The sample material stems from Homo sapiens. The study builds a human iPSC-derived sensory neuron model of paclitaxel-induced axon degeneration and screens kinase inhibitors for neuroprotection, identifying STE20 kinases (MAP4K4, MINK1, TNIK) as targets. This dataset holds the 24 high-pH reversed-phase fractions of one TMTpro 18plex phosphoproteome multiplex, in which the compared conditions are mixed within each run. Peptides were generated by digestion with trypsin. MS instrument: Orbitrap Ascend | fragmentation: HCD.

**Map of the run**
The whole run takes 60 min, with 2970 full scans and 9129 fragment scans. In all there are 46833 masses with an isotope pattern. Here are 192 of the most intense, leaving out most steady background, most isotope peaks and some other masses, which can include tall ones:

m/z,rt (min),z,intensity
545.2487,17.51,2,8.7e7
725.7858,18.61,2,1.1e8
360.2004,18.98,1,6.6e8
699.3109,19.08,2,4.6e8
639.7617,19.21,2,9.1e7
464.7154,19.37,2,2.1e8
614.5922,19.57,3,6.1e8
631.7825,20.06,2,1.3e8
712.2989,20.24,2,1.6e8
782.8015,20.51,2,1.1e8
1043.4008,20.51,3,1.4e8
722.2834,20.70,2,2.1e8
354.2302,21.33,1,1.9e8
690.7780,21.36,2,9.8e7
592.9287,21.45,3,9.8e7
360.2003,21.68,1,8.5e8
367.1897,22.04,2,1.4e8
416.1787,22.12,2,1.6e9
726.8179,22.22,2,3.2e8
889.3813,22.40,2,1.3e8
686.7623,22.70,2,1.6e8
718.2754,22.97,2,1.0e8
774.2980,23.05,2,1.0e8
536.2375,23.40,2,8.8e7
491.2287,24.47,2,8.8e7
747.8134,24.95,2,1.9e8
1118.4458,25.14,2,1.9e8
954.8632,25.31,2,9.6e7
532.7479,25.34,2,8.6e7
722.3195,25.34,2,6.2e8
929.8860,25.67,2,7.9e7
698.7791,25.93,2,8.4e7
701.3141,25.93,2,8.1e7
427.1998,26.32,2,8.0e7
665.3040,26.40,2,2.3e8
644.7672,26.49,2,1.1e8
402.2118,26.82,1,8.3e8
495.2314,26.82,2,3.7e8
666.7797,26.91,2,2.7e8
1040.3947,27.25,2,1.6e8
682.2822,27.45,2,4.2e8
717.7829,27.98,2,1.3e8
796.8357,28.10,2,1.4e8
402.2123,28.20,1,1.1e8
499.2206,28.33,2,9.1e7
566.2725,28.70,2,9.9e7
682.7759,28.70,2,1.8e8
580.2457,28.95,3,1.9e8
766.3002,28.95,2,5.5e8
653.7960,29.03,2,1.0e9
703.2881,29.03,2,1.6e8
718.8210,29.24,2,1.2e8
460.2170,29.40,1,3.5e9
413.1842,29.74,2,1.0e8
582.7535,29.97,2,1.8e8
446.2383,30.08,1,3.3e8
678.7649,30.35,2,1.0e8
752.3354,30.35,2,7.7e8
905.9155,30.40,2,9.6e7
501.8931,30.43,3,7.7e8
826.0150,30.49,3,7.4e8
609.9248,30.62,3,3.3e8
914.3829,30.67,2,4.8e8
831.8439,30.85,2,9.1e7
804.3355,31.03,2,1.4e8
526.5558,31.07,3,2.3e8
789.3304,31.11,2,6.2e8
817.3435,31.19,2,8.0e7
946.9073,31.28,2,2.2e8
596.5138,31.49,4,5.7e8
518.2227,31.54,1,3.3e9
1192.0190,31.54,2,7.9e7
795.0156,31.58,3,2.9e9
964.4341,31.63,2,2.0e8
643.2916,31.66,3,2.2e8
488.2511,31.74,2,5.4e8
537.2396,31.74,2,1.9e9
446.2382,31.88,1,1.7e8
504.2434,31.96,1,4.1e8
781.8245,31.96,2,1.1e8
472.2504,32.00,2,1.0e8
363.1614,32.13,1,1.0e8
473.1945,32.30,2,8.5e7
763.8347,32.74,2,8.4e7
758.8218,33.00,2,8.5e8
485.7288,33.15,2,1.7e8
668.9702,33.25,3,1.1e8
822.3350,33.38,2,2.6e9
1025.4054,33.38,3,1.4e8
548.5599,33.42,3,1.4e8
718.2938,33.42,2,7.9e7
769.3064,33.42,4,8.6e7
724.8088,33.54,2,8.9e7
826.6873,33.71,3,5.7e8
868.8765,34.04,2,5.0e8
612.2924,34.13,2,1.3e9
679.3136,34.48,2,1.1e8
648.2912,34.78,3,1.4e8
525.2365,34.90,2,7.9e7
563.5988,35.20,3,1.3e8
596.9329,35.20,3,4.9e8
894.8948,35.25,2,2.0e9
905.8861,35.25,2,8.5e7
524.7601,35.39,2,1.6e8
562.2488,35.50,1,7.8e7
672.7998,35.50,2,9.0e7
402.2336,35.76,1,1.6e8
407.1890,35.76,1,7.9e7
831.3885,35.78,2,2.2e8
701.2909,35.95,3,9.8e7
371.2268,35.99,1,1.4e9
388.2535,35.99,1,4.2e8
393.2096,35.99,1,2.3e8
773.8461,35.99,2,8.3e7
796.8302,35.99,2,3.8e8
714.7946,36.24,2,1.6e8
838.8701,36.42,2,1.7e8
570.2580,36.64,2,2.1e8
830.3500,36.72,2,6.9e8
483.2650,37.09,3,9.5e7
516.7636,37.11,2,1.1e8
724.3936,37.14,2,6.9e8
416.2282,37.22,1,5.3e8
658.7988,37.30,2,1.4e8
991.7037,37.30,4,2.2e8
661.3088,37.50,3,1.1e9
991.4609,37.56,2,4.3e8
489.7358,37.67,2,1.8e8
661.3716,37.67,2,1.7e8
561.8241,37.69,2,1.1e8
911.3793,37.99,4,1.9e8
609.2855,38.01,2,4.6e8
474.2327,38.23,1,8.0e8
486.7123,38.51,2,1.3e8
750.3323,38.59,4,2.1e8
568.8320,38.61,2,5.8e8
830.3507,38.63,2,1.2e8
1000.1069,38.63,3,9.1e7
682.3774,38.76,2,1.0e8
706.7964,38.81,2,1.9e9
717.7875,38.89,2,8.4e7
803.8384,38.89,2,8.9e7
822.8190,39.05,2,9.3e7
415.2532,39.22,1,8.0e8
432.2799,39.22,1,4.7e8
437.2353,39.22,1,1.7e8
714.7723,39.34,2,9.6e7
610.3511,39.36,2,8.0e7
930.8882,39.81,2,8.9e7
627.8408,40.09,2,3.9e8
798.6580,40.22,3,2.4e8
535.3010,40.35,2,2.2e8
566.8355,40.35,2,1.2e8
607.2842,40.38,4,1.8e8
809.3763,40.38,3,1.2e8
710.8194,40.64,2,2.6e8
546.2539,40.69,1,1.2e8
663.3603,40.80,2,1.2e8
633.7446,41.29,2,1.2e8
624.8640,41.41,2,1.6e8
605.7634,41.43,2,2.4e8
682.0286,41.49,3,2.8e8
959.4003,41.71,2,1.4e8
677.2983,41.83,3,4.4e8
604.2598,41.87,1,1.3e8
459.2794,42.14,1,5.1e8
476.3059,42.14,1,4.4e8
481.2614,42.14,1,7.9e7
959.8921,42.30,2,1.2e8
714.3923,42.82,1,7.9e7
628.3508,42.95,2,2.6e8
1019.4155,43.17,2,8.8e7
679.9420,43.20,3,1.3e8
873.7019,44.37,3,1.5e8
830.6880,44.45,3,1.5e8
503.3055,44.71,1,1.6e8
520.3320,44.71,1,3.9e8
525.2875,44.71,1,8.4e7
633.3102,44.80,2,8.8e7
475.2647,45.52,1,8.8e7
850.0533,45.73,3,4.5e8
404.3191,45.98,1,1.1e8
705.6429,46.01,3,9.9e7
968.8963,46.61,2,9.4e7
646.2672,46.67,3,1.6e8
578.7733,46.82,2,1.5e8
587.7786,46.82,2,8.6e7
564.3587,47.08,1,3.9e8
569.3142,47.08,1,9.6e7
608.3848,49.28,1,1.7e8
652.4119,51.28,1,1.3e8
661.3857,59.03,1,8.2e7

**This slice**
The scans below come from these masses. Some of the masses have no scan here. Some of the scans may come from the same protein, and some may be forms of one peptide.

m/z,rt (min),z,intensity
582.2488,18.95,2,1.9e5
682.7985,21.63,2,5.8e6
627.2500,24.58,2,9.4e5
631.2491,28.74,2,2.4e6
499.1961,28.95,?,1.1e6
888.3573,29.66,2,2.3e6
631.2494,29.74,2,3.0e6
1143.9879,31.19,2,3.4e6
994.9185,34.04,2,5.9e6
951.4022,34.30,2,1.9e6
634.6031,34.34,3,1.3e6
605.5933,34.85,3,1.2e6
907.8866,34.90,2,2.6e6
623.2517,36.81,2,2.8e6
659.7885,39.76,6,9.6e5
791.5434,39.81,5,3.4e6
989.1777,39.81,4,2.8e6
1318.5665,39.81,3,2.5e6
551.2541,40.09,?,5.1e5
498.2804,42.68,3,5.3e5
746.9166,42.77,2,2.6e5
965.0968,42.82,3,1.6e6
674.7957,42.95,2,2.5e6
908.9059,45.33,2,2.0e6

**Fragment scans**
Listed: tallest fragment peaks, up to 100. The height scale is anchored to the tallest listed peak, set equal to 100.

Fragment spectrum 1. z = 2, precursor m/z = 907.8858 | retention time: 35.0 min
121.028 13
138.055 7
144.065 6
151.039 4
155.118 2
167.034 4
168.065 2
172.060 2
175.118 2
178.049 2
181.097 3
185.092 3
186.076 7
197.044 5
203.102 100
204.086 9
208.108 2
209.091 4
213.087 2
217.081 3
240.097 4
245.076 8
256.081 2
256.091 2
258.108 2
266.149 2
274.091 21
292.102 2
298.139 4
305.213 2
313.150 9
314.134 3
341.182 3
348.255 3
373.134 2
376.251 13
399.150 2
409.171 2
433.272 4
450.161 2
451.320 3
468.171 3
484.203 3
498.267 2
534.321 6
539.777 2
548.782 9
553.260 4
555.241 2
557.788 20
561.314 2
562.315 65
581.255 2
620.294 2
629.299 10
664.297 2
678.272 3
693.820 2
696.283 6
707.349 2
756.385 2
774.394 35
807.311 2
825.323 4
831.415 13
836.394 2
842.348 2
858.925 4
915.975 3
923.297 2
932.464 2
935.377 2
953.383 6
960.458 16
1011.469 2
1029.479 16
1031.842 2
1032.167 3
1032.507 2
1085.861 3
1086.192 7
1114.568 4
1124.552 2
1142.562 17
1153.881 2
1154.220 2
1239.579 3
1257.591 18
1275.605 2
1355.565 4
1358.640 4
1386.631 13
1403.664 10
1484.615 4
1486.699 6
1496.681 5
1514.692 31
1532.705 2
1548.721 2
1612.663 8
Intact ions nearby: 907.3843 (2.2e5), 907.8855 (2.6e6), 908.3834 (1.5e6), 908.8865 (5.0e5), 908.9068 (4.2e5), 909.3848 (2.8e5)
Possible sequences:
1. (tmtpro)-AGEPDGES(ph)LDEQPS, probability 99%
Source protein: Cdc42 effector protein 4 (CDC42EP4, Q9H3Q1)
Marked peaks:
* 185.092 = y2-H2O
* 203.102 = y2
* 213.087 = internal PD
* 217.081 = internal DE-CO
* 240.097 = internal EQ-H2O
* 245.076 = internal DE
* 258.108 = internal EQ
* 305.213 = cleaved tag
* 313.150 = y3-H2O
* 314.134 = y3-NH3
* 348.255 = a1
* 373.134 = internal DEQ
* 376.251 = b1
* 399.150 = internal GEPD
* 433.272 = b2
* 534.321 = a3
* 562.315 = b3
* 756.385 = b5-H2O
* 774.394 = b5
* 831.415 = b6
* 932.464 = a7
* 960.458 = b7
* 1029.479 = b8-H3PO4
* 1142.562 = b9-H3PO4
* 1257.591 = b10-H3PO4
* 1355.565 = b10
* 1386.631 = b11-H3PO4
* 1484.615 = b11
* 1514.692 = b12-H3PO4
* 1612.663 = b12

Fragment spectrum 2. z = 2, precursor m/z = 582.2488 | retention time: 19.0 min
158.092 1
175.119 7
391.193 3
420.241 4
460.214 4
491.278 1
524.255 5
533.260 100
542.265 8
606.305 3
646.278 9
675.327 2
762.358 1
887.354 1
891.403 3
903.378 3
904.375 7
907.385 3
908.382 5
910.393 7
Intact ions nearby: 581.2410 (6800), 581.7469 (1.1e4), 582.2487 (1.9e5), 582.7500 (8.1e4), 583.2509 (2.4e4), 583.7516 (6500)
Possible sequences:
1. (tmtpro)-DADS(ph)SER, probability 98%
Source protein: Abasic site processing protein HMCES (HMCES, Q96FZ2)
Marked peaks:
* 158.092 = y1-NH3
* 175.119 = y1
* 391.193 = y3
* 420.241 = b1
* 460.214 = y4-H3PO4
* 491.278 = b2
* 533.260 = parent-H3PO4++
* 606.305 = b3
* 646.278 = y6-H3PO4
* 675.327 = b4-H3PO4
* 762.358 = b5-H3PO4
* 891.403 = b6-H3PO4

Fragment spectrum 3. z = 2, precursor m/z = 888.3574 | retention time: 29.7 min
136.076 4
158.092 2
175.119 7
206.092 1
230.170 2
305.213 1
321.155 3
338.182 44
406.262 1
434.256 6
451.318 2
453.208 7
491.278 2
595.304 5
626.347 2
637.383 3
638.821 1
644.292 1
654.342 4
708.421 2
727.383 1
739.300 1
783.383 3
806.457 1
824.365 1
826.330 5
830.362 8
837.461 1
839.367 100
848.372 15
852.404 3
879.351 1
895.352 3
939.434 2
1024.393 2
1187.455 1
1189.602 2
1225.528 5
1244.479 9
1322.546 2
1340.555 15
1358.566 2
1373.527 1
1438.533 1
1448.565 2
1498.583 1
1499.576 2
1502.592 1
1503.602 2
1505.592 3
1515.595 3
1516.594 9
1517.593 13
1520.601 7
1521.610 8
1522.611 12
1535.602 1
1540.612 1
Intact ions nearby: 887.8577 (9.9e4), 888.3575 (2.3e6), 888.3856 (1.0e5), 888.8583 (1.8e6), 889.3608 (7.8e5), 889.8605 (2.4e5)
Possible sequences:
1. (tmtpro)-EGYES(ph)SGNDDYR, probability 98%
Source protein: Protein FAM171A1 (FAM171A1, Q5VUB5)
Marked peaks:
* 136.076 = imm. Y
* 158.092 = y1-NH3
* 175.119 = y1
* 305.213 = cleaved tag
* 321.155 = y2-NH3
* 338.182 = y2
* 406.262 = a1
* 434.256 = b1
* 453.208 = y3
* 491.278 = b2
* 626.347 = a3
* 654.342 = b3
* 739.300 = y6
* 783.383 = b4
* 826.330 = y7
* 839.367 = parent-H3PO4++
* 852.404 = b5-H3PO4
* 879.351 = parent-H2O++
* 895.352 = y8-H3PO4
* 939.434 = b6-H3PO4
* 1024.393 = y9-H3PO4
* 1187.455 = y10-H3PO4
* 1225.528 = b9-H3PO4
* 1244.479 = y11-H3PO4
* 1340.555 = b10-H3PO4
* 1438.533 = b10

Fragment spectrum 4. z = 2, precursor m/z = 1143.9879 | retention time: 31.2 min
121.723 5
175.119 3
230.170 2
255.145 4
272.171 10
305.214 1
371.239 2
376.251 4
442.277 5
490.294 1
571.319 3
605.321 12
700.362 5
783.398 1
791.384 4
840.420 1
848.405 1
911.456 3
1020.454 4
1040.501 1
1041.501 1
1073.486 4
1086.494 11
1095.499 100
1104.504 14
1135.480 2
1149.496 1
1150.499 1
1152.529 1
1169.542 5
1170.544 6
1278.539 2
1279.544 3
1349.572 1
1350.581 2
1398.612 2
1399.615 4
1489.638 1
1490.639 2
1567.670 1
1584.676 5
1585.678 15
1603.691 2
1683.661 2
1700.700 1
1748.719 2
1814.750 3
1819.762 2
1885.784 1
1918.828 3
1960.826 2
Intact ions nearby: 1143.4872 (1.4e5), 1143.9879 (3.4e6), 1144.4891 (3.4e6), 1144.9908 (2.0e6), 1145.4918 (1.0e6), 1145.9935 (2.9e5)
Possible sequences:
1. (tmtpro)-ANDGEGGDEEAGT(ph)EEAVPR, probability 99%
Source protein: Cdc42 effector protein 4 (CDC42EP4, Q9H3Q1)
Marked peaks:
* 175.119 = y1
* 255.145 = y2-NH3
* 272.171 = y2
* 305.214 = cleaved tag
* 371.239 = y3
* 376.251 = b1
* 442.277 = y4
* 490.294 = b2
* 571.319 = y5
* 605.321 = b3
* 700.362 = y6
* 783.398 = y7-H3PO4
* 791.384 = b5
* 840.420 = y8-H3PO4
* 848.405 = b6
* 911.456 = y9-H3PO4
* 1020.454 = b8
* 1040.501 = y10-H3PO4
* 1041.501 = y10-H3PO4 M+1
* 1135.480 = parent-NH3++
* 1149.496 = b9
* 1150.499 = b9 M+1
* 1169.542 = y11-H3PO4
* 1170.544 = y11-H3PO4 M+1
* 1278.539 = b10
* 1279.544 = b10 M+1
* 1349.572 = b11
* 1350.581 = b11 M+1
* 1398.612 = y14-H3PO4
* 1489.638 = b13-H3PO4
* 1490.639 = b13-H3PO4 M+1
* 1584.676 = y16-H3PO4

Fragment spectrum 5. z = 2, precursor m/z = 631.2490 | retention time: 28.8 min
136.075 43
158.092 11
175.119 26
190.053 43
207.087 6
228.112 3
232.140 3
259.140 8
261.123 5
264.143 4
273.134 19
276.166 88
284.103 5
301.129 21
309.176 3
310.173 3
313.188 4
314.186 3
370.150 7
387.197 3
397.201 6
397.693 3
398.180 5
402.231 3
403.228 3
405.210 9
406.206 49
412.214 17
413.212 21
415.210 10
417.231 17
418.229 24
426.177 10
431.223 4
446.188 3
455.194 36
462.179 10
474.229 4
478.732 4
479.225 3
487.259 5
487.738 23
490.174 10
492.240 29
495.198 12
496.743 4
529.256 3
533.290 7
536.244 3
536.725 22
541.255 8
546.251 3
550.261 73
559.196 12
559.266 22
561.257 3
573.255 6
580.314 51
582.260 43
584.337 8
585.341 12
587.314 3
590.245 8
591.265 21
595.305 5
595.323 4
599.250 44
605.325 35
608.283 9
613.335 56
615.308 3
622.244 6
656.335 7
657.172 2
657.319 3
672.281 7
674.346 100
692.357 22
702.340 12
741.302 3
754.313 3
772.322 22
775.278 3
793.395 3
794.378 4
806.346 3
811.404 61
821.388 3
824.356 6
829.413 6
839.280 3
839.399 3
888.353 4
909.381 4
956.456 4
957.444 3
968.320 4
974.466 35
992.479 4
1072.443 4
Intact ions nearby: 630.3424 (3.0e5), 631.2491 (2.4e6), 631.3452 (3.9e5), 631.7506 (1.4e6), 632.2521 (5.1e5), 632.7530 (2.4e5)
Possible sequences:
1. (ac)-M(ox)YHS(ph)LSETR, probability 99%
Source protein: TBC1 domain family member 5 (TBC1D5, Q92609)
Marked peaks:
* 136.075 = imm. Y
* 158.092 = y1-NH3
* 175.119 = y1
* 190.053 = b1
* 259.140 = y2-NH3
* 273.134 = internal YH-CO
* 276.166 = y2
* 301.129 = internal YH
* 387.197 = y3-H2O
* 405.210 = y3
* 406.206 = y7-H3PO4++
* 426.177 = b3-CH4SO
* 446.188 = y7-H2O++
* 455.194 = y7++
* 462.179 = a3
* 474.229 = y4-H2O
* 487.738 = y8-H3PO4++
* 490.174 = b3
* 492.240 = y4
* 536.725 = y8++
* 559.196 = b4-H3PO4
* 582.260 = parent-H3PO4++
* 587.314 = y5-H2O
* 599.250 = parent-CH4SO++
* 605.325 = y5
* 622.244 = parent-H2O++
* 657.172 = b4
* 672.281 = b5-H3PO4
* 674.346 = y6-H3PO4
* 754.313 = y6-H2O
* 772.322 = y6
* 811.404 = y7-H3PO4
* 839.280 = b6-H2O
* 888.353 = b7-H3PO4
* 909.381 = y7
* 968.320 = b7-H2O
* 974.466 = y8-H3PO4
* 1072.443 = y8

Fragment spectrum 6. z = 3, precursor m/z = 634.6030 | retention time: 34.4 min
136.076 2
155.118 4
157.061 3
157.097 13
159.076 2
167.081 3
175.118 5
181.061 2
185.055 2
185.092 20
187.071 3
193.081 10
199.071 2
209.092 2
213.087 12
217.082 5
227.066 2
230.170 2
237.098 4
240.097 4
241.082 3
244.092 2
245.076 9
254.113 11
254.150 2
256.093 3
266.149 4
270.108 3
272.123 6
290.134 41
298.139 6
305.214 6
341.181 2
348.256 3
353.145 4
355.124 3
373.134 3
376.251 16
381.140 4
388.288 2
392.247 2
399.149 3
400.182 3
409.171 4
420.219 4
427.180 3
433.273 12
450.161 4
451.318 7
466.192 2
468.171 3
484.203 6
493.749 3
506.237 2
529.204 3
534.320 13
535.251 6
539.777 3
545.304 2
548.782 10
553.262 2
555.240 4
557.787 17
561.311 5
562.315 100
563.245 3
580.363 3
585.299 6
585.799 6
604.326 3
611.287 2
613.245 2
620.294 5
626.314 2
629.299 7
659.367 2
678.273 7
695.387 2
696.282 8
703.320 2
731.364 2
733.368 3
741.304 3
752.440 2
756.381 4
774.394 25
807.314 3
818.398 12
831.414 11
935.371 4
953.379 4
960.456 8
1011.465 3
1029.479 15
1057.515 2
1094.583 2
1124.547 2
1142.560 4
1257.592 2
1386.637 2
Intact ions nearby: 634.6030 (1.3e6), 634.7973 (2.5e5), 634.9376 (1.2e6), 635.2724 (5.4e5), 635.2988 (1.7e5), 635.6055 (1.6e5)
Compared with scan 1, the neutral mass is about 87.03 Da heavier. Shared peaks include that scan's b1, b2, b3, b5, b6 and b7. Shifted by that mass: that scan's y2 to 290.134 (y3 here).
Possible sequences:
1. (tmtpro)-AGEPDGES(ph)LDEQPSS, probability 99%
Source protein: Cdc42 effector protein 4 (CDC42EP4, Q9H3Q1)
Marked peaks:
* 157.097 = internal PS-CO
* 159.076 = internal GE-CO
* 167.081 = internal PS-H2O
* 185.092 = internal PS
* 187.071 = internal GE
* 193.081 = y2
* 213.087 = internal PD
* 217.082 = internal DE-CO
* 227.066 = internal DE-H2O
* 245.076 = internal DE
* 270.108 = internal PDG
* 272.123 = y3-H2O
* 290.134 = y3
* 305.214 = cleaved tag
* 348.256 = a1
* 355.124 = internal DEQ-H2O
* 373.134 = internal DEQ
* 376.251 = b1
* 399.149 = internal GEPD
* 400.182 = y4-H2O
* 433.273 = b2
* 534.320 = a3
* 562.315 = b3
* 659.367 = b4
* 756.381 = b5-H2O
* 774.394 = b5
* 831.414 = b6
* 960.456 = b7
* 1029.479 = b8-H3PO4
* 1142.560 = b9-H3PO4
* 1257.592 = b10-H3PO4
* 1386.637 = b11-H3PO4

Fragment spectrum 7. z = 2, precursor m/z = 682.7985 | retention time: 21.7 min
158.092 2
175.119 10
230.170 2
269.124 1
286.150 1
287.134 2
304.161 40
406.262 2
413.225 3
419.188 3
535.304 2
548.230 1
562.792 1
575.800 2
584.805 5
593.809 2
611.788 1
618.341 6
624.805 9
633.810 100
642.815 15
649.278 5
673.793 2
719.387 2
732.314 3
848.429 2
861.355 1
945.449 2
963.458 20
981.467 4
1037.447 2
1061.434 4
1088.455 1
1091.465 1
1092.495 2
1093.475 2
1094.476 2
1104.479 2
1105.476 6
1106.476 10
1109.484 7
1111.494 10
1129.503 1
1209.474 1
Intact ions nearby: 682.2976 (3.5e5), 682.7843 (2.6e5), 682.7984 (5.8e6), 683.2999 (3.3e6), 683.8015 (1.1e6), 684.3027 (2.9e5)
Possible sequences:
1. (tmtpro)-TET(ph)TEDER, probability 98%
Source protein: 1-phosphatidylinositol 3-phosphate 5-kinase (PIKFYVE, Q9Y2I7)
Marked peaks:
* 158.092 = y1-NH3
* 175.119 = y1
* 286.150 = y2-H2O
* 287.134 = y2-NH3
* 304.161 = y2
* 406.262 = b1
* 419.188 = y3
* 535.304 = b2
* 548.230 = y4
* 618.341 = b3-H3PO4
* 633.810 = parent-H3PO4++
* 649.278 = y5
* 673.793 = parent-H2O++
* 719.387 = b4-H3PO4
* 732.314 = y6-H3PO4
* 848.429 = b5-H3PO4
* 861.355 = y7-H3PO4
* 963.458 = b6-H3PO4
* 1061.434 = b6
* 1092.495 = b7-H3PO4

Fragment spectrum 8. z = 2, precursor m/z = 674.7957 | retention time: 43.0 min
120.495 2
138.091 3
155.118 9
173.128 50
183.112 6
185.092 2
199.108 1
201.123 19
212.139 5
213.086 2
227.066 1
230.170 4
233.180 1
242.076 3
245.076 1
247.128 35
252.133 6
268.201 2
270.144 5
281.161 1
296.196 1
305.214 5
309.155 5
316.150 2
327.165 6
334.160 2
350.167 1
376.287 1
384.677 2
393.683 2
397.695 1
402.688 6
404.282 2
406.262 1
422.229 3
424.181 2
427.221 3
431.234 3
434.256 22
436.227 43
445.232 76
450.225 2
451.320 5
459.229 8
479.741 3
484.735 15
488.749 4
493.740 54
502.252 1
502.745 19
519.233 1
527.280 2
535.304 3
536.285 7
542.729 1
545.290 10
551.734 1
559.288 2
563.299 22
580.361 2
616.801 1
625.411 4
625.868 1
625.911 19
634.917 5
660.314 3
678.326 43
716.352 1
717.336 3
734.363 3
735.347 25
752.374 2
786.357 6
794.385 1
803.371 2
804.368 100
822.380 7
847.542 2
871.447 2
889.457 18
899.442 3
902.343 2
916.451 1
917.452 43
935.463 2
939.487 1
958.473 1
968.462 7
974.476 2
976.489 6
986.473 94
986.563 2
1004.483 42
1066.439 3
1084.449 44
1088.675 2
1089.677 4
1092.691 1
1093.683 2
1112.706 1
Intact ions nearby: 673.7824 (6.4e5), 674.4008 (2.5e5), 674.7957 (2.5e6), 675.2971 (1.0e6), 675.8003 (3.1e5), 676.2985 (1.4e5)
Possible sequences:
1. (tmtpro)-EEDGS(ph)LSLD, probability 99%
Source protein: Transcription intermediary factor 1-beta (TRIM28, Q13263)
Marked peaks:
* 247.128 = y2
* 305.214 = cleaved tag
* 316.150 = y3-H2O
* 334.160 = y3
* 406.262 = a1
* 434.256 = b1
* 535.304 = a2
* 545.290 = b2-H2O
* 563.299 = b2
* 660.314 = b3-H2O
* 678.326 = b3
* 717.336 = b4-H2O
* 735.347 = b4
* 804.368 = b5-H3PO4
* 902.343 = b5
* 917.452 = b6-H3PO4
* 1004.483 = b7-H3PO4
* 1084.449 = b7-H2O

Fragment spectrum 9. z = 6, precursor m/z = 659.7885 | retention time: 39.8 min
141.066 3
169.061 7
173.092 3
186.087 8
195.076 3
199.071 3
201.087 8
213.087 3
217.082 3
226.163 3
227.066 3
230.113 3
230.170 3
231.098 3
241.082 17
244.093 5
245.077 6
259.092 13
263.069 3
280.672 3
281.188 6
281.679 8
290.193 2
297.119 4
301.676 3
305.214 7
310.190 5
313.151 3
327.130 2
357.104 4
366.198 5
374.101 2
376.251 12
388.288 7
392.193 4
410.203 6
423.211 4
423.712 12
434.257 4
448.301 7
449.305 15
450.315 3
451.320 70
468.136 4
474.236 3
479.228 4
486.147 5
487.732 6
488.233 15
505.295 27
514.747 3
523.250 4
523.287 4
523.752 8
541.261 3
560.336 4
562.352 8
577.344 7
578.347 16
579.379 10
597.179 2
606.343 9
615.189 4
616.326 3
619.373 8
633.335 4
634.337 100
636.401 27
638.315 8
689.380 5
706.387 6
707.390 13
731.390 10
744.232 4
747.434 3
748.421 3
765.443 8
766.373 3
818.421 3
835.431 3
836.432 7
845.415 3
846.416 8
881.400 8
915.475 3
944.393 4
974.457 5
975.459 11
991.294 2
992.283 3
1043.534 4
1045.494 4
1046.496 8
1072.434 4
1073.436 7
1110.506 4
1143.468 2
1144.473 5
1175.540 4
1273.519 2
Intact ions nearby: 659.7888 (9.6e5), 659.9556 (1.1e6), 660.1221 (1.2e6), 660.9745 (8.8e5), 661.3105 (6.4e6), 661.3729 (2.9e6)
Possible sequences:
1. (tmtpro)-AEEPPSQLDQDTQVQDM(ox)DEGS(ph)DDEEEGQK(tmtpro), probability 55%
2. (tmtpro)-AEEPPSQLDQDT(ph)QVQDM(ox)DEGSDDEEEGQK(tmtpro), probability 35%
Source protein: Splicing factor 3A subunit 1 (SF3A1, Q15459)
Marked peaks for the first candidate:
* 186.087 = internal GQ
* 199.071 = internal DT-H2O
* 217.082 = internal DT
* 226.163 = y1++
* 227.066 = internal DE-H2O
* 230.113 = internal TQ
* 231.098 = internal EE-CO
* 241.082 = internal EE-H2O
* 244.093 = internal DQ
* 245.077 = internal DE
* 259.092 = internal EE
* 263.069 = internal DM(ox)
* 281.679 = y2-NH3++
* 290.193 = y2++
* 305.214 = cleaved tag
* 310.190 = y3-NH3++
* 313.151 = internal PSQ
* 376.251 = b1
* 410.203 = internal PPSQ
* 451.320 = y1
* 505.295 = b2
* 523.287 = internal PPSQL
* 541.261 = internal PSQLD
* 562.352 = y2-NH3
* 579.379 = y2
* 606.343 = a3
* 616.326 = b3-H2O
* 619.373 = y3-NH3
* 634.337 = b3
* 636.401 = y3
* 638.315 = internal PPSQLD
* 731.390 = b4
* 747.434 = y4-H2O
* 748.421 = y4-NH3
* 765.443 = y4
* 915.475 = b6
* 1043.534 = b7

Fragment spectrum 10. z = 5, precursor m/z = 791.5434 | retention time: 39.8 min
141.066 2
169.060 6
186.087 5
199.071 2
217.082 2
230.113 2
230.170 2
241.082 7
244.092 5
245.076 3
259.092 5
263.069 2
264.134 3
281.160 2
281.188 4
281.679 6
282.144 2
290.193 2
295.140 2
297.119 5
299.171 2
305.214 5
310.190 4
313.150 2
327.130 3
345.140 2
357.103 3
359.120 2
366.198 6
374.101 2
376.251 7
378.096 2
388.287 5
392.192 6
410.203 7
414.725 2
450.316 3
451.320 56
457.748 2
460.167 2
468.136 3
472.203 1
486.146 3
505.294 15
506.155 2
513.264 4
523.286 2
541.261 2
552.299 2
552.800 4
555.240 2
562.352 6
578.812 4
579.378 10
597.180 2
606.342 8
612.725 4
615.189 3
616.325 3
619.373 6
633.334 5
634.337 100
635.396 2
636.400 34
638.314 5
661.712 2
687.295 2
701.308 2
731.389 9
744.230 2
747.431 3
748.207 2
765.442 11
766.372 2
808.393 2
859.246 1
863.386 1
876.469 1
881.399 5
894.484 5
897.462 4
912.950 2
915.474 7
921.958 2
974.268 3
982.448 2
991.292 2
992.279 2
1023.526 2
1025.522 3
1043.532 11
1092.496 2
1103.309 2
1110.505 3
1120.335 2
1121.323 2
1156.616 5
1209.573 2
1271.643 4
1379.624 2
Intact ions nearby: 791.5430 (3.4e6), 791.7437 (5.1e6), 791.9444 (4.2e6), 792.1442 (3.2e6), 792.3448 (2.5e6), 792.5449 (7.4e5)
Possible sequences:
1. (tmtpro)-AEEPPSQLDQDTQVQDM(ox)DEGS(ph)DDEEEGQK(tmtpro), probability 90%
2. (tmtpro)-AEEPPSQLDQDT(ph)QVQDM(ox)DEGSDDEEEGQK(tmtpro), probability 5%
Source protein: Splicing factor 3A subunit 1 (SF3A1, Q15459)
Marked peaks for the first candidate:
* 186.087 = internal GQ
* 199.071 = internal DT-H2O
* 217.082 = internal DT
* 230.113 = internal TQ
* 241.082 = internal EE-H2O
* 244.092 = internal DQ
* 245.076 = internal DE
* 259.092 = internal EE
* 263.069 = internal DM(ox)
* 264.134 = internal PPS-H2O
* 281.679 = y2-NH3++
* 282.144 = internal PPS
* 290.193 = y2++
* 295.140 = internal PSQ-H2O
* 305.214 = cleaved tag
* 310.190 = y3-NH3++
* 313.150 = internal PSQ
* 327.130 = internal QDT-H2O
* 345.140 = internal QDT
* 359.120 = internal DQD
* 376.251 = b1
* 378.096 = internal DM(ox)D
* 410.203 = internal PPSQ
* 451.320 = y1
* 460.167 = internal DQDT
* 472.203 = internal LDQD
* 505.294 = b2
* 506.155 = internal QDM(ox)D
* 523.286 = internal PPSQL
* 541.261 = internal PSQLD
* 562.352 = y2-NH3
* 579.378 = y2
* 606.342 = a3
* 616.325 = b3-H2O
* 619.373 = y3-NH3
* 634.337 = b3
* 636.400 = y3
* 638.314 = internal PPSQLD
* 731.389 = b4
* 747.431 = y4-H2O
* 765.442 = y4
* 876.469 = y5-H2O
* 894.484 = y5
* 897.462 = b6-H2O
* 915.474 = b6
* 1023.526 = y6
* 1025.522 = b7-H2O
* 1043.532 = b7
* 1156.616 = b8
* 1271.643 = b9
* 1379.624 = y10-H3PO4

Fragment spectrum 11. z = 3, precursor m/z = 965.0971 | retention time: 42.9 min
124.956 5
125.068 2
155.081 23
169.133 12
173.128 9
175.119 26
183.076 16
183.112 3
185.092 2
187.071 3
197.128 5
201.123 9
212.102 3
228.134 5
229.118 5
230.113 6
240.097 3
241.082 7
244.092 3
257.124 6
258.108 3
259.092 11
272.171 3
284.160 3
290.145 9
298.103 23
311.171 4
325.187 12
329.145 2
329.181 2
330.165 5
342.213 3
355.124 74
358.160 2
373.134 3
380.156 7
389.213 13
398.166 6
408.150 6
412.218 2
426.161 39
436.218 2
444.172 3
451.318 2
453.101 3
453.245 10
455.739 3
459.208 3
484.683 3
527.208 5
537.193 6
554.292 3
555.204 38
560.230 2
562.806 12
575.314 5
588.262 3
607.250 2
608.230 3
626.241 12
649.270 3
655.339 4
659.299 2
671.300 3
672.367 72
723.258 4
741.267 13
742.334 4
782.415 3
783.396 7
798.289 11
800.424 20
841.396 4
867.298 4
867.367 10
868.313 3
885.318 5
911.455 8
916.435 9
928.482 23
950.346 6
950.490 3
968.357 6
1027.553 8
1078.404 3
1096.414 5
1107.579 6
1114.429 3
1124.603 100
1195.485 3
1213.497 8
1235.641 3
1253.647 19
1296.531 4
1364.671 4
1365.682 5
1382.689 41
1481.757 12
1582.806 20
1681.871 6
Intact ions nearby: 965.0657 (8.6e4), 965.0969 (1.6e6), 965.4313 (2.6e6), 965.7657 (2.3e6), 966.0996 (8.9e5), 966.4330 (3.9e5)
Possible sequences:
1. (ac)-S(ph)ADGAEADGSTQVTVEEPVQQPSVVDR, probability 99%
Source protein: Perilipin-3 (PLIN3, O60664)
Marked peaks:
* 169.133 = internal PV-CO
* 173.128 = internal VT-CO
* 175.119 = y1
* 183.076 = b2-H3PO4
* 183.112 = internal VT-H2O
* 185.092 = internal PS
* 187.071 = internal AD
* 197.128 = internal PV
* 201.123 = internal VT
* 212.102 = internal TQ-H2O
* 228.134 = internal QV
* 229.118 = internal VE
* 230.113 = internal TQ
* 240.097 = internal GAE-H2O
* 241.082 = internal EE-H2O
* 244.092 = internal ADG
* 257.124 = internal QQ
* 258.108 = internal GAE
* 259.092 = internal EE
* 284.160 = internal PSV
* 290.145 = y2
* 298.103 = b3-H3PO4
* 311.171 = internal TQV-H2O
* 325.187 = internal PVQ
* 329.145 = internal GAEA
* 329.181 = internal TQV
* 330.165 = internal TVE
* 355.124 = b4-H3PO4
* 358.160 = internal VEE
* 373.134 = internal DGAE
* 389.213 = y3
* 412.218 = internal QPSV
* 426.161 = b5-H3PO4
* 453.101 = b4
* 453.245 = internal PVQQ
* 455.739 = y8-H2O++
* 459.208 = internal TVEE
* 554.292 = y10-NH3++
* 555.204 = b6-H3PO4
* 562.806 = y10++
* 575.314 = y5
* 626.241 = b7-H3PO4
* 655.339 = y6-NH3
* 672.367 = y6
* 741.267 = b8-H3PO4
* 782.415 = y7-H2O
* 783.396 = y7-NH3
* 798.289 = b9-H3PO4
* 800.424 = y7
* 885.318 = b10-H3PO4
* 911.455 = y8-NH3
* 928.482 = y8
* 1027.553 = y9
* 1107.579 = y10-NH3
* 1114.429 = b12-H3PO4
* 1124.603 = y10
* 1213.497 = b13-H3PO4
* 1235.641 = y11-H2O
* 1253.647 = y11
* 1364.671 = y12-H2O
* 1365.682 = y12-H2O M+1
* 1382.689 = y12
* 1481.757 = y13
* 1582.806 = y14
* 1681.871 = y15

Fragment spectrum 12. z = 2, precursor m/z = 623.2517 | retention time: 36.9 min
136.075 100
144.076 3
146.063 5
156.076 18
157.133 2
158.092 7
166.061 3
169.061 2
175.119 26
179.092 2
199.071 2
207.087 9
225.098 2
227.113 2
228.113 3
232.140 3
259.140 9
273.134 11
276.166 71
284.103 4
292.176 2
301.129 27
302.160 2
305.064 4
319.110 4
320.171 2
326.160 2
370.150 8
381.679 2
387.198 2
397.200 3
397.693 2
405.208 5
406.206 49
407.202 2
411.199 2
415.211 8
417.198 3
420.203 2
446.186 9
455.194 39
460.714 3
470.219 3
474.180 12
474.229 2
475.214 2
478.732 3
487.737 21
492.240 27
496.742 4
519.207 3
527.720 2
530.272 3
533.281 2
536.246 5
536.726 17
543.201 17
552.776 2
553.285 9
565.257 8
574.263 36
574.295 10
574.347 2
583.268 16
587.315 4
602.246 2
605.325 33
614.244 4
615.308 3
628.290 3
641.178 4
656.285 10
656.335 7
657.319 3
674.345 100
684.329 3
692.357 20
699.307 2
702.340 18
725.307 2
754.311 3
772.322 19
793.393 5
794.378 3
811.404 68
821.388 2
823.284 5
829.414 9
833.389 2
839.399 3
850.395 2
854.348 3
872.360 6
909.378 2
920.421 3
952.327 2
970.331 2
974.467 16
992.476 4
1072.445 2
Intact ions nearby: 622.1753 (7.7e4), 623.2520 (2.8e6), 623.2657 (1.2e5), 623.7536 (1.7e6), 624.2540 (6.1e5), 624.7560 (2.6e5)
Compared with scan 5, this peptide measures about 15.99 Da lighter. The peaks in common include scan 5's y3, y4, y5, y6, y7, y7++, y8 and y8++. Moved by the same mass: that scan's b3 to 474.180, b4 to 641.178.
Possible sequences:
1. (ac)-MYHS(ph)LSETR, probability 99%
Source protein: TBC1 domain family member 5 (TBC1D5, Q92609)
Marked peaks:
* 136.075 = imm. Y
* 146.063 = a1
* 158.092 = y1-NH3
* 175.119 = y1
* 259.140 = y2-NH3
* 273.134 = internal YH-CO
* 276.166 = y2
* 301.129 = internal YH
* 305.064 = internal HS(ph)
* 319.110 = b2-H2O
* 387.198 = y3-H2O
* 405.208 = y3
* 406.206 = y7-H3PO4++
* 446.186 = a3
* 455.194 = y7++
* 474.180 = b3
* 474.229 = y4-H2O
* 475.214 = y4-NH3
* 487.737 = y8-H3PO4++
* 492.240 = y4
* 527.720 = y8-H2O++
* 536.726 = y8++
* 543.201 = b4-H3PO4
* 574.263 = parent-H3PO4++
* 587.315 = y5-H2O
* 605.325 = y5
* 614.244 = parent-H2O++
* 641.178 = b4
* 656.285 = b5-H3PO4
* 674.345 = y6-H3PO4
* 754.311 = y6-H2O
* 772.322 = y6
* 811.404 = y7-H3PO4
* 823.284 = b6-H2O
* 872.360 = b7-H3PO4
* 909.378 = y7
* 952.327 = b7-H2O
* 970.331 = b7
* 974.467 = y8-H3PO4
* 1072.445 = y8

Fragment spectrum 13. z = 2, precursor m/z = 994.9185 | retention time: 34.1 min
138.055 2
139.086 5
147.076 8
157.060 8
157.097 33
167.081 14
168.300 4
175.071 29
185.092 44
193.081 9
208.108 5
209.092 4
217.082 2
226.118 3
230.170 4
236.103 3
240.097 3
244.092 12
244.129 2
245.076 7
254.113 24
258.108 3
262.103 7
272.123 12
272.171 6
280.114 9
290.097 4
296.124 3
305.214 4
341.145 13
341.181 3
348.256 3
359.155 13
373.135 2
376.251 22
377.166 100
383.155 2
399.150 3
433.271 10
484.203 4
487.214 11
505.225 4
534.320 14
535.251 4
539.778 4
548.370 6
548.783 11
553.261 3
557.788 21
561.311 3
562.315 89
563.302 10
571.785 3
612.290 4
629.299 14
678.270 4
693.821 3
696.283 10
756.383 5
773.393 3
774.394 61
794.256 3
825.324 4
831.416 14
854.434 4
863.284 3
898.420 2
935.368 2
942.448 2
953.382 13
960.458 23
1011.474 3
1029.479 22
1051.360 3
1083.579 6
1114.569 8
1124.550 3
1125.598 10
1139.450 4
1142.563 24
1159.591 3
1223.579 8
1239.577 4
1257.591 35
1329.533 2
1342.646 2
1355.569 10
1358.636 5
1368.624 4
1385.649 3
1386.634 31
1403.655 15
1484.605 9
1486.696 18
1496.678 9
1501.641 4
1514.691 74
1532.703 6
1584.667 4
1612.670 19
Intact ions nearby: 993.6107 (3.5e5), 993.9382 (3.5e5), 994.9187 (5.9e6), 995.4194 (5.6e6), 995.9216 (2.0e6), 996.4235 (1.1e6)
Relative to scan 6, the neutral mass is about 87.04 Da heavier. Recurring here: scan 6's b1, b2, b3, b5, b6, b7 and y2. Moved by the same mass: scan 6's y3 to 377.166 (y4 here).
Possible sequences:
1. (tmtpro)-AGEPDGES(ph)LDEQPSSS, probability 99%
Source protein: Cdc42 effector protein 4 (CDC42EP4, Q9H3Q1)
Marked peaks:
* 157.097 = internal PS-CO
* 167.081 = internal PS-H2O
* 175.071 = y2-H2O
* 185.092 = internal PS
* 193.081 = y2
* 217.082 = internal DE-CO
* 226.118 = internal QP
* 240.097 = internal EQ-H2O
* 245.076 = internal DE
* 254.113 = internal PSS-H2O
* 258.108 = internal EQ
* 262.103 = y3-H2O
* 272.123 = internal PSS
* 280.114 = y3
* 305.214 = cleaved tag
* 348.256 = a1
* 359.155 = y4-H2O
* 373.135 = internal DEQ
* 376.251 = b1
* 377.166 = y4
* 399.150 = internal GEPD
* 433.271 = b2
* 487.214 = y5-H2O
* 505.225 = y5
* 534.320 = a3
* 562.315 = b3
* 756.383 = b5-H2O
* 774.394 = b5
* 831.416 = b6
* 942.448 = b7-H2O
* 960.458 = b7
* 1029.479 = b8-H3PO4
* 1142.563 = b9-H3PO4
* 1257.591 = b10-H3PO4
* 1329.533 = y13-H3PO4
* 1355.569 = b10
* 1386.634 = b11-H3PO4
* 1484.605 = b11
* 1514.691 = b12-H3PO4
* 1584.667 = a12
* 1612.670 = b12

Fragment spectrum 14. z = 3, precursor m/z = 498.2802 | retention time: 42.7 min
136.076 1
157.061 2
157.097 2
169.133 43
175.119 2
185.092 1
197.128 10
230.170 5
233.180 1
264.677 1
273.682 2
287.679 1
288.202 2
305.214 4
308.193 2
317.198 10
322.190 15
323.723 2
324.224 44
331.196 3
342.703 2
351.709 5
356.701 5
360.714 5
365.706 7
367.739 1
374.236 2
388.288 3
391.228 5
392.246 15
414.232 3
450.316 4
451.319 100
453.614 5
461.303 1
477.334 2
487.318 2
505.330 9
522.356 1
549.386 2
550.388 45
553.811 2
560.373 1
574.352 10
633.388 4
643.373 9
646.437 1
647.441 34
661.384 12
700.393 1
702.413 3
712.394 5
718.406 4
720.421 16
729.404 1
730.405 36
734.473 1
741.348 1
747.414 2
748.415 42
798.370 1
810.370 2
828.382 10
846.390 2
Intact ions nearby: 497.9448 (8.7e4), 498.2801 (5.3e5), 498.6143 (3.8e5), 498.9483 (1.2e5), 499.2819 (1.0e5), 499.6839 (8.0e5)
Possible sequences:
1. (tmtpro)-SLS(ph)SSPVK(tmtpro), probability 98%
Source protein: Cdc42 effector protein 4 (CDC42EP4, Q9H3Q1)
Marked peaks:
* 157.097 = internal SP-CO
* 169.133 = internal PV-CO
* 185.092 = internal SP
* 197.128 = internal PV
* 305.214 = cleaved tag
* 324.224 = y3++
* 367.739 = y4++
* 392.246 = b1
* 451.319 = y1
* 477.334 = a2
* 487.318 = b2-H2O
* 505.330 = b2
* 550.388 = y2
* 574.352 = b3-H3PO4
* 647.441 = y3
* 661.384 = b4-H3PO4
* 734.473 = y4
* 741.348 = b4-H2O
* 748.415 = b5-H3PO4
* 828.382 = b5-H2O
* 846.390 = b5

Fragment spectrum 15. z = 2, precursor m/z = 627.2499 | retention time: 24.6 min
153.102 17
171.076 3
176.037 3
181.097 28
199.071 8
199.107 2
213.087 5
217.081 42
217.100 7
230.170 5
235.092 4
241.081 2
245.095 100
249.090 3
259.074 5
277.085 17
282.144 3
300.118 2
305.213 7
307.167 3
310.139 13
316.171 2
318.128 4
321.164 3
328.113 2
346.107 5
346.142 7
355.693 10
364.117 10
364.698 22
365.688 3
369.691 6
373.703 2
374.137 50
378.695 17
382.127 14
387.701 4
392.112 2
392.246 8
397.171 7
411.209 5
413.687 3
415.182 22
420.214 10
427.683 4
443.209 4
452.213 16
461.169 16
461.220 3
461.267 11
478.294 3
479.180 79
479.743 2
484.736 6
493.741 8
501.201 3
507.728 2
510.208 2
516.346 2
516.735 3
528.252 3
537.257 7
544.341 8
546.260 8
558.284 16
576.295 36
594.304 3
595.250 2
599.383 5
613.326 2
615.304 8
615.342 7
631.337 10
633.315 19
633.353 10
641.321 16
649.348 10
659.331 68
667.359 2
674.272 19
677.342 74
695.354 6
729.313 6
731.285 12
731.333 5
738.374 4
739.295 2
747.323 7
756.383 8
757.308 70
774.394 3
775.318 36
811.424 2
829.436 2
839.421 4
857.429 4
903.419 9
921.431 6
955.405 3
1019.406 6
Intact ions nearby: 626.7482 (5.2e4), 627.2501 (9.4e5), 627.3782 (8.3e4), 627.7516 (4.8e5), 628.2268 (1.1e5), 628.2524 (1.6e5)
Possible sequences:
1. (tmtpro)-SS(ph)DTPM(ox)ES, probability 98%
Source protein: Periodic tryptophan protein 1 homolog (PWP1, Q13610)
Marked peaks:
* 217.081 = y2-H2O
* 235.092 = y2
* 305.213 = cleaved tag
* 318.128 = y3-CH4SO
* 346.142 = internal TPM(ox)
* 364.117 = y3-H2O
* 374.137 = internal PM(ox)E
* 382.127 = y3
* 392.246 = b1
* 415.182 = y4-CH4SO
* 461.169 = y4-H2O
* 461.267 = b2-H3PO4
* 479.180 = y4
* 576.295 = b3-H3PO4
* 595.250 = parent-CH4SO++
* 674.272 = b3
* 677.342 = b4-H3PO4
* 747.323 = a4
* 757.308 = b4-H2O
* 774.394 = b5-H3PO4
* 775.318 = b4
* 921.431 = b6-H3PO4
* 955.405 = b6-CH4SO
* 1019.406 = b6

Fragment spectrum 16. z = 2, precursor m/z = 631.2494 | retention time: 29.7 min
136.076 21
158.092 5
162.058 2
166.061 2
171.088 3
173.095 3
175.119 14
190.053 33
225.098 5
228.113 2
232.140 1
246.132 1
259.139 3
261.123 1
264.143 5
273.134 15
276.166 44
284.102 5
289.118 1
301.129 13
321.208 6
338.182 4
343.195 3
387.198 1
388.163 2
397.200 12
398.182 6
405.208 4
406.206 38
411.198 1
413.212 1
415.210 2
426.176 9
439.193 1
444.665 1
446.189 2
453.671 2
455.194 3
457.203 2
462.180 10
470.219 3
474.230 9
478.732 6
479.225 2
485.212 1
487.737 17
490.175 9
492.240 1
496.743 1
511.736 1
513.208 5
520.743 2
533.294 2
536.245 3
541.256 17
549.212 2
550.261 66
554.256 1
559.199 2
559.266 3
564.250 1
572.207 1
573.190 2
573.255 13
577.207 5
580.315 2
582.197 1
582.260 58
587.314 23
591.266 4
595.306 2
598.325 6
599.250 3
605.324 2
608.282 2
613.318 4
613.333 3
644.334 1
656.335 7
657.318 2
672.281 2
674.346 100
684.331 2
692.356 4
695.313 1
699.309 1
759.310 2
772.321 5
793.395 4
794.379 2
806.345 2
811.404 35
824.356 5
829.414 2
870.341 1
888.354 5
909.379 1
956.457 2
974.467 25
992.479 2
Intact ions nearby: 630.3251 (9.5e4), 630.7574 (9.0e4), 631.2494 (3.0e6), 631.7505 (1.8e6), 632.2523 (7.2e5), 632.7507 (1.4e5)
The same precursor as scan 5. A modification may sit on another residue here, which would move the fragments between the two sites. Shared peaks include scan 5's b1, b3, y1, y2, y3, y6, y7 and y7++.
Possible sequences:
1. (ac)-M(ox)YHSLS(ph)ETR, probability 90%
2. (ac)-M(ox)YHS(ph)LSETR, probability 10%
Source protein: TBC1 domain family member 5 (TBC1D5, Q92609)
Marked peaks for the first candidate:
* 136.076 = imm. Y
* 158.092 = y1-NH3
* 162.058 = a1
* 175.119 = y1
* 190.053 = b1
* 225.098 = internal HS
* 259.139 = y2-NH3
* 273.134 = internal YH-CO
* 276.166 = y2
* 289.118 = b2-CH4SO
* 301.129 = internal YH
* 338.182 = internal HSL
* 387.198 = y3-H2O
* 388.163 = internal YHS
* 405.208 = y3
* 406.206 = y7-H3PO4++
* 426.176 = b3-CH4SO
* 446.189 = y7-H2O++
* 455.194 = y7++
* 462.180 = a3
* 474.230 = y4-H3PO4
* 487.737 = y8-H3PO4++
* 490.175 = b3
* 513.208 = b4-CH4SO
* 549.212 = a4
* 559.199 = b4-H2O
* 572.207 = y4
* 577.207 = b4
* 582.260 = parent-H3PO4++
* 587.314 = y5-H3PO4
* 599.250 = parent-CH4SO++
* 672.281 = b5-H2O
* 674.346 = y6-H3PO4
* 759.310 = b6-H3PO4
* 772.321 = y6
* 811.404 = y7-H3PO4
* 888.354 = b7-H3PO4
* 909.379 = y7
* 974.467 = y8-H3PO4

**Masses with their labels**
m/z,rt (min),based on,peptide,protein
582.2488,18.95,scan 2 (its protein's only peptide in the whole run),(tmtpro)-DADS(ph)SER,HMCES (rests on one peptide)
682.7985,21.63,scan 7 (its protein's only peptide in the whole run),(tmtpro)-TET(ph)TEDER,PIKFYVE (rests on one peptide)
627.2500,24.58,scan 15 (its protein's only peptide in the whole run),(tmtpro)-SS(ph)DTPM(ox)ES,PWP1 (rests on one peptide)
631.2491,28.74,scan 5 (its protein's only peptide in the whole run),(ac)-M(ox)YHS(ph)LSETR,TBC1D5 (rests on one peptide)
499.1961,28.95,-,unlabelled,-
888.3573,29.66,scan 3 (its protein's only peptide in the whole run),(tmtpro)-EGYES(ph)SGNDDYR,FAM171A1 (rests on one peptide)
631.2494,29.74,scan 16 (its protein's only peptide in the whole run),(ac)-M(ox)YHSLS(ph)ETR (site uncertain),TBC1D5 (rests on one peptide)
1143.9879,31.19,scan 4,(tmtpro)-ANDGEGGDEEAGT(ph)EEAVPR,CDC42EP4
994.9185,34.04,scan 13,(tmtpro)-AGEPDGES(ph)LDEQPSSS,CDC42EP4
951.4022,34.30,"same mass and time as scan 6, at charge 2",(tmtpro)-AGEPDGES(ph)LDEQPSS,CDC42EP4
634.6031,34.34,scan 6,(tmtpro)-AGEPDGES(ph)LDEQPSS,CDC42EP4
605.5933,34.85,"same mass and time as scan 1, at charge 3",(tmtpro)-AGEPDGES(ph)LDEQPS,CDC42EP4
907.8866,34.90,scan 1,(tmtpro)-AGEPDGES(ph)LDEQPS,CDC42EP4
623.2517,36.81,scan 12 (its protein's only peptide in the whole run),(ac)-MYHS(ph)LSETR,TBC1D5 (rests on one peptide)
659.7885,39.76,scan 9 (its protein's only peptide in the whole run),(tmtpro)-AEEPPSQLDQDTQVQDM(ox)DEGS(ph)DDEEEGQK(tmtpro) (site uncertain),SF3A1 (rests on one peptide)
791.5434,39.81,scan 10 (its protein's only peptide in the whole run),(tmtpro)-AEEPPSQLDQDTQVQDM(ox)DEGS(ph)DDEEEGQK(tmtpro) (site uncertain),SF3A1 (rests on one peptide)
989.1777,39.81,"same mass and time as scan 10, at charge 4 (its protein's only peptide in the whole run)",(tmtpro)-AEEPPSQLDQDTQVQDM(ox)DEGS(ph)DDEEEGQK(tmtpro) (site uncertain),SF3A1 (rests on one peptide)
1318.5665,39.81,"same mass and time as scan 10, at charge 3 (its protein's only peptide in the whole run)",(tmtpro)-AEEPPSQLDQDTQVQDM(ox)DEGS(ph)DDEEEGQK(tmtpro) (site uncertain),SF3A1 (rests on one peptide)
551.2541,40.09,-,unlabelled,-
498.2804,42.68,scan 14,(tmtpro)-SLS(ph)SSPVK(tmtpro),CDC42EP4
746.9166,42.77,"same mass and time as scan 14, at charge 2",(tmtpro)-SLS(ph)SSPVK(tmtpro),CDC42EP4
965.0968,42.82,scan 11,(ac)-S(ph)ADGAEADGSTQVTVEEPVQQPSVVDR,PLIN3
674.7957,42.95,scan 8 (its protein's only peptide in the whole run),(tmtpro)-EEDGS(ph)LSLD,TRIM28 (rests on one peptide)
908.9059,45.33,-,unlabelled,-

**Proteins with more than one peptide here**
- Scans 1, 4, 6, 13 and 14: 5 peptides of Cdc42 effector protein 4 (CDC42EP4, Q9H3Q1). These scans cover residues 57-72, 138-145 and 147-165 of its 356 residues.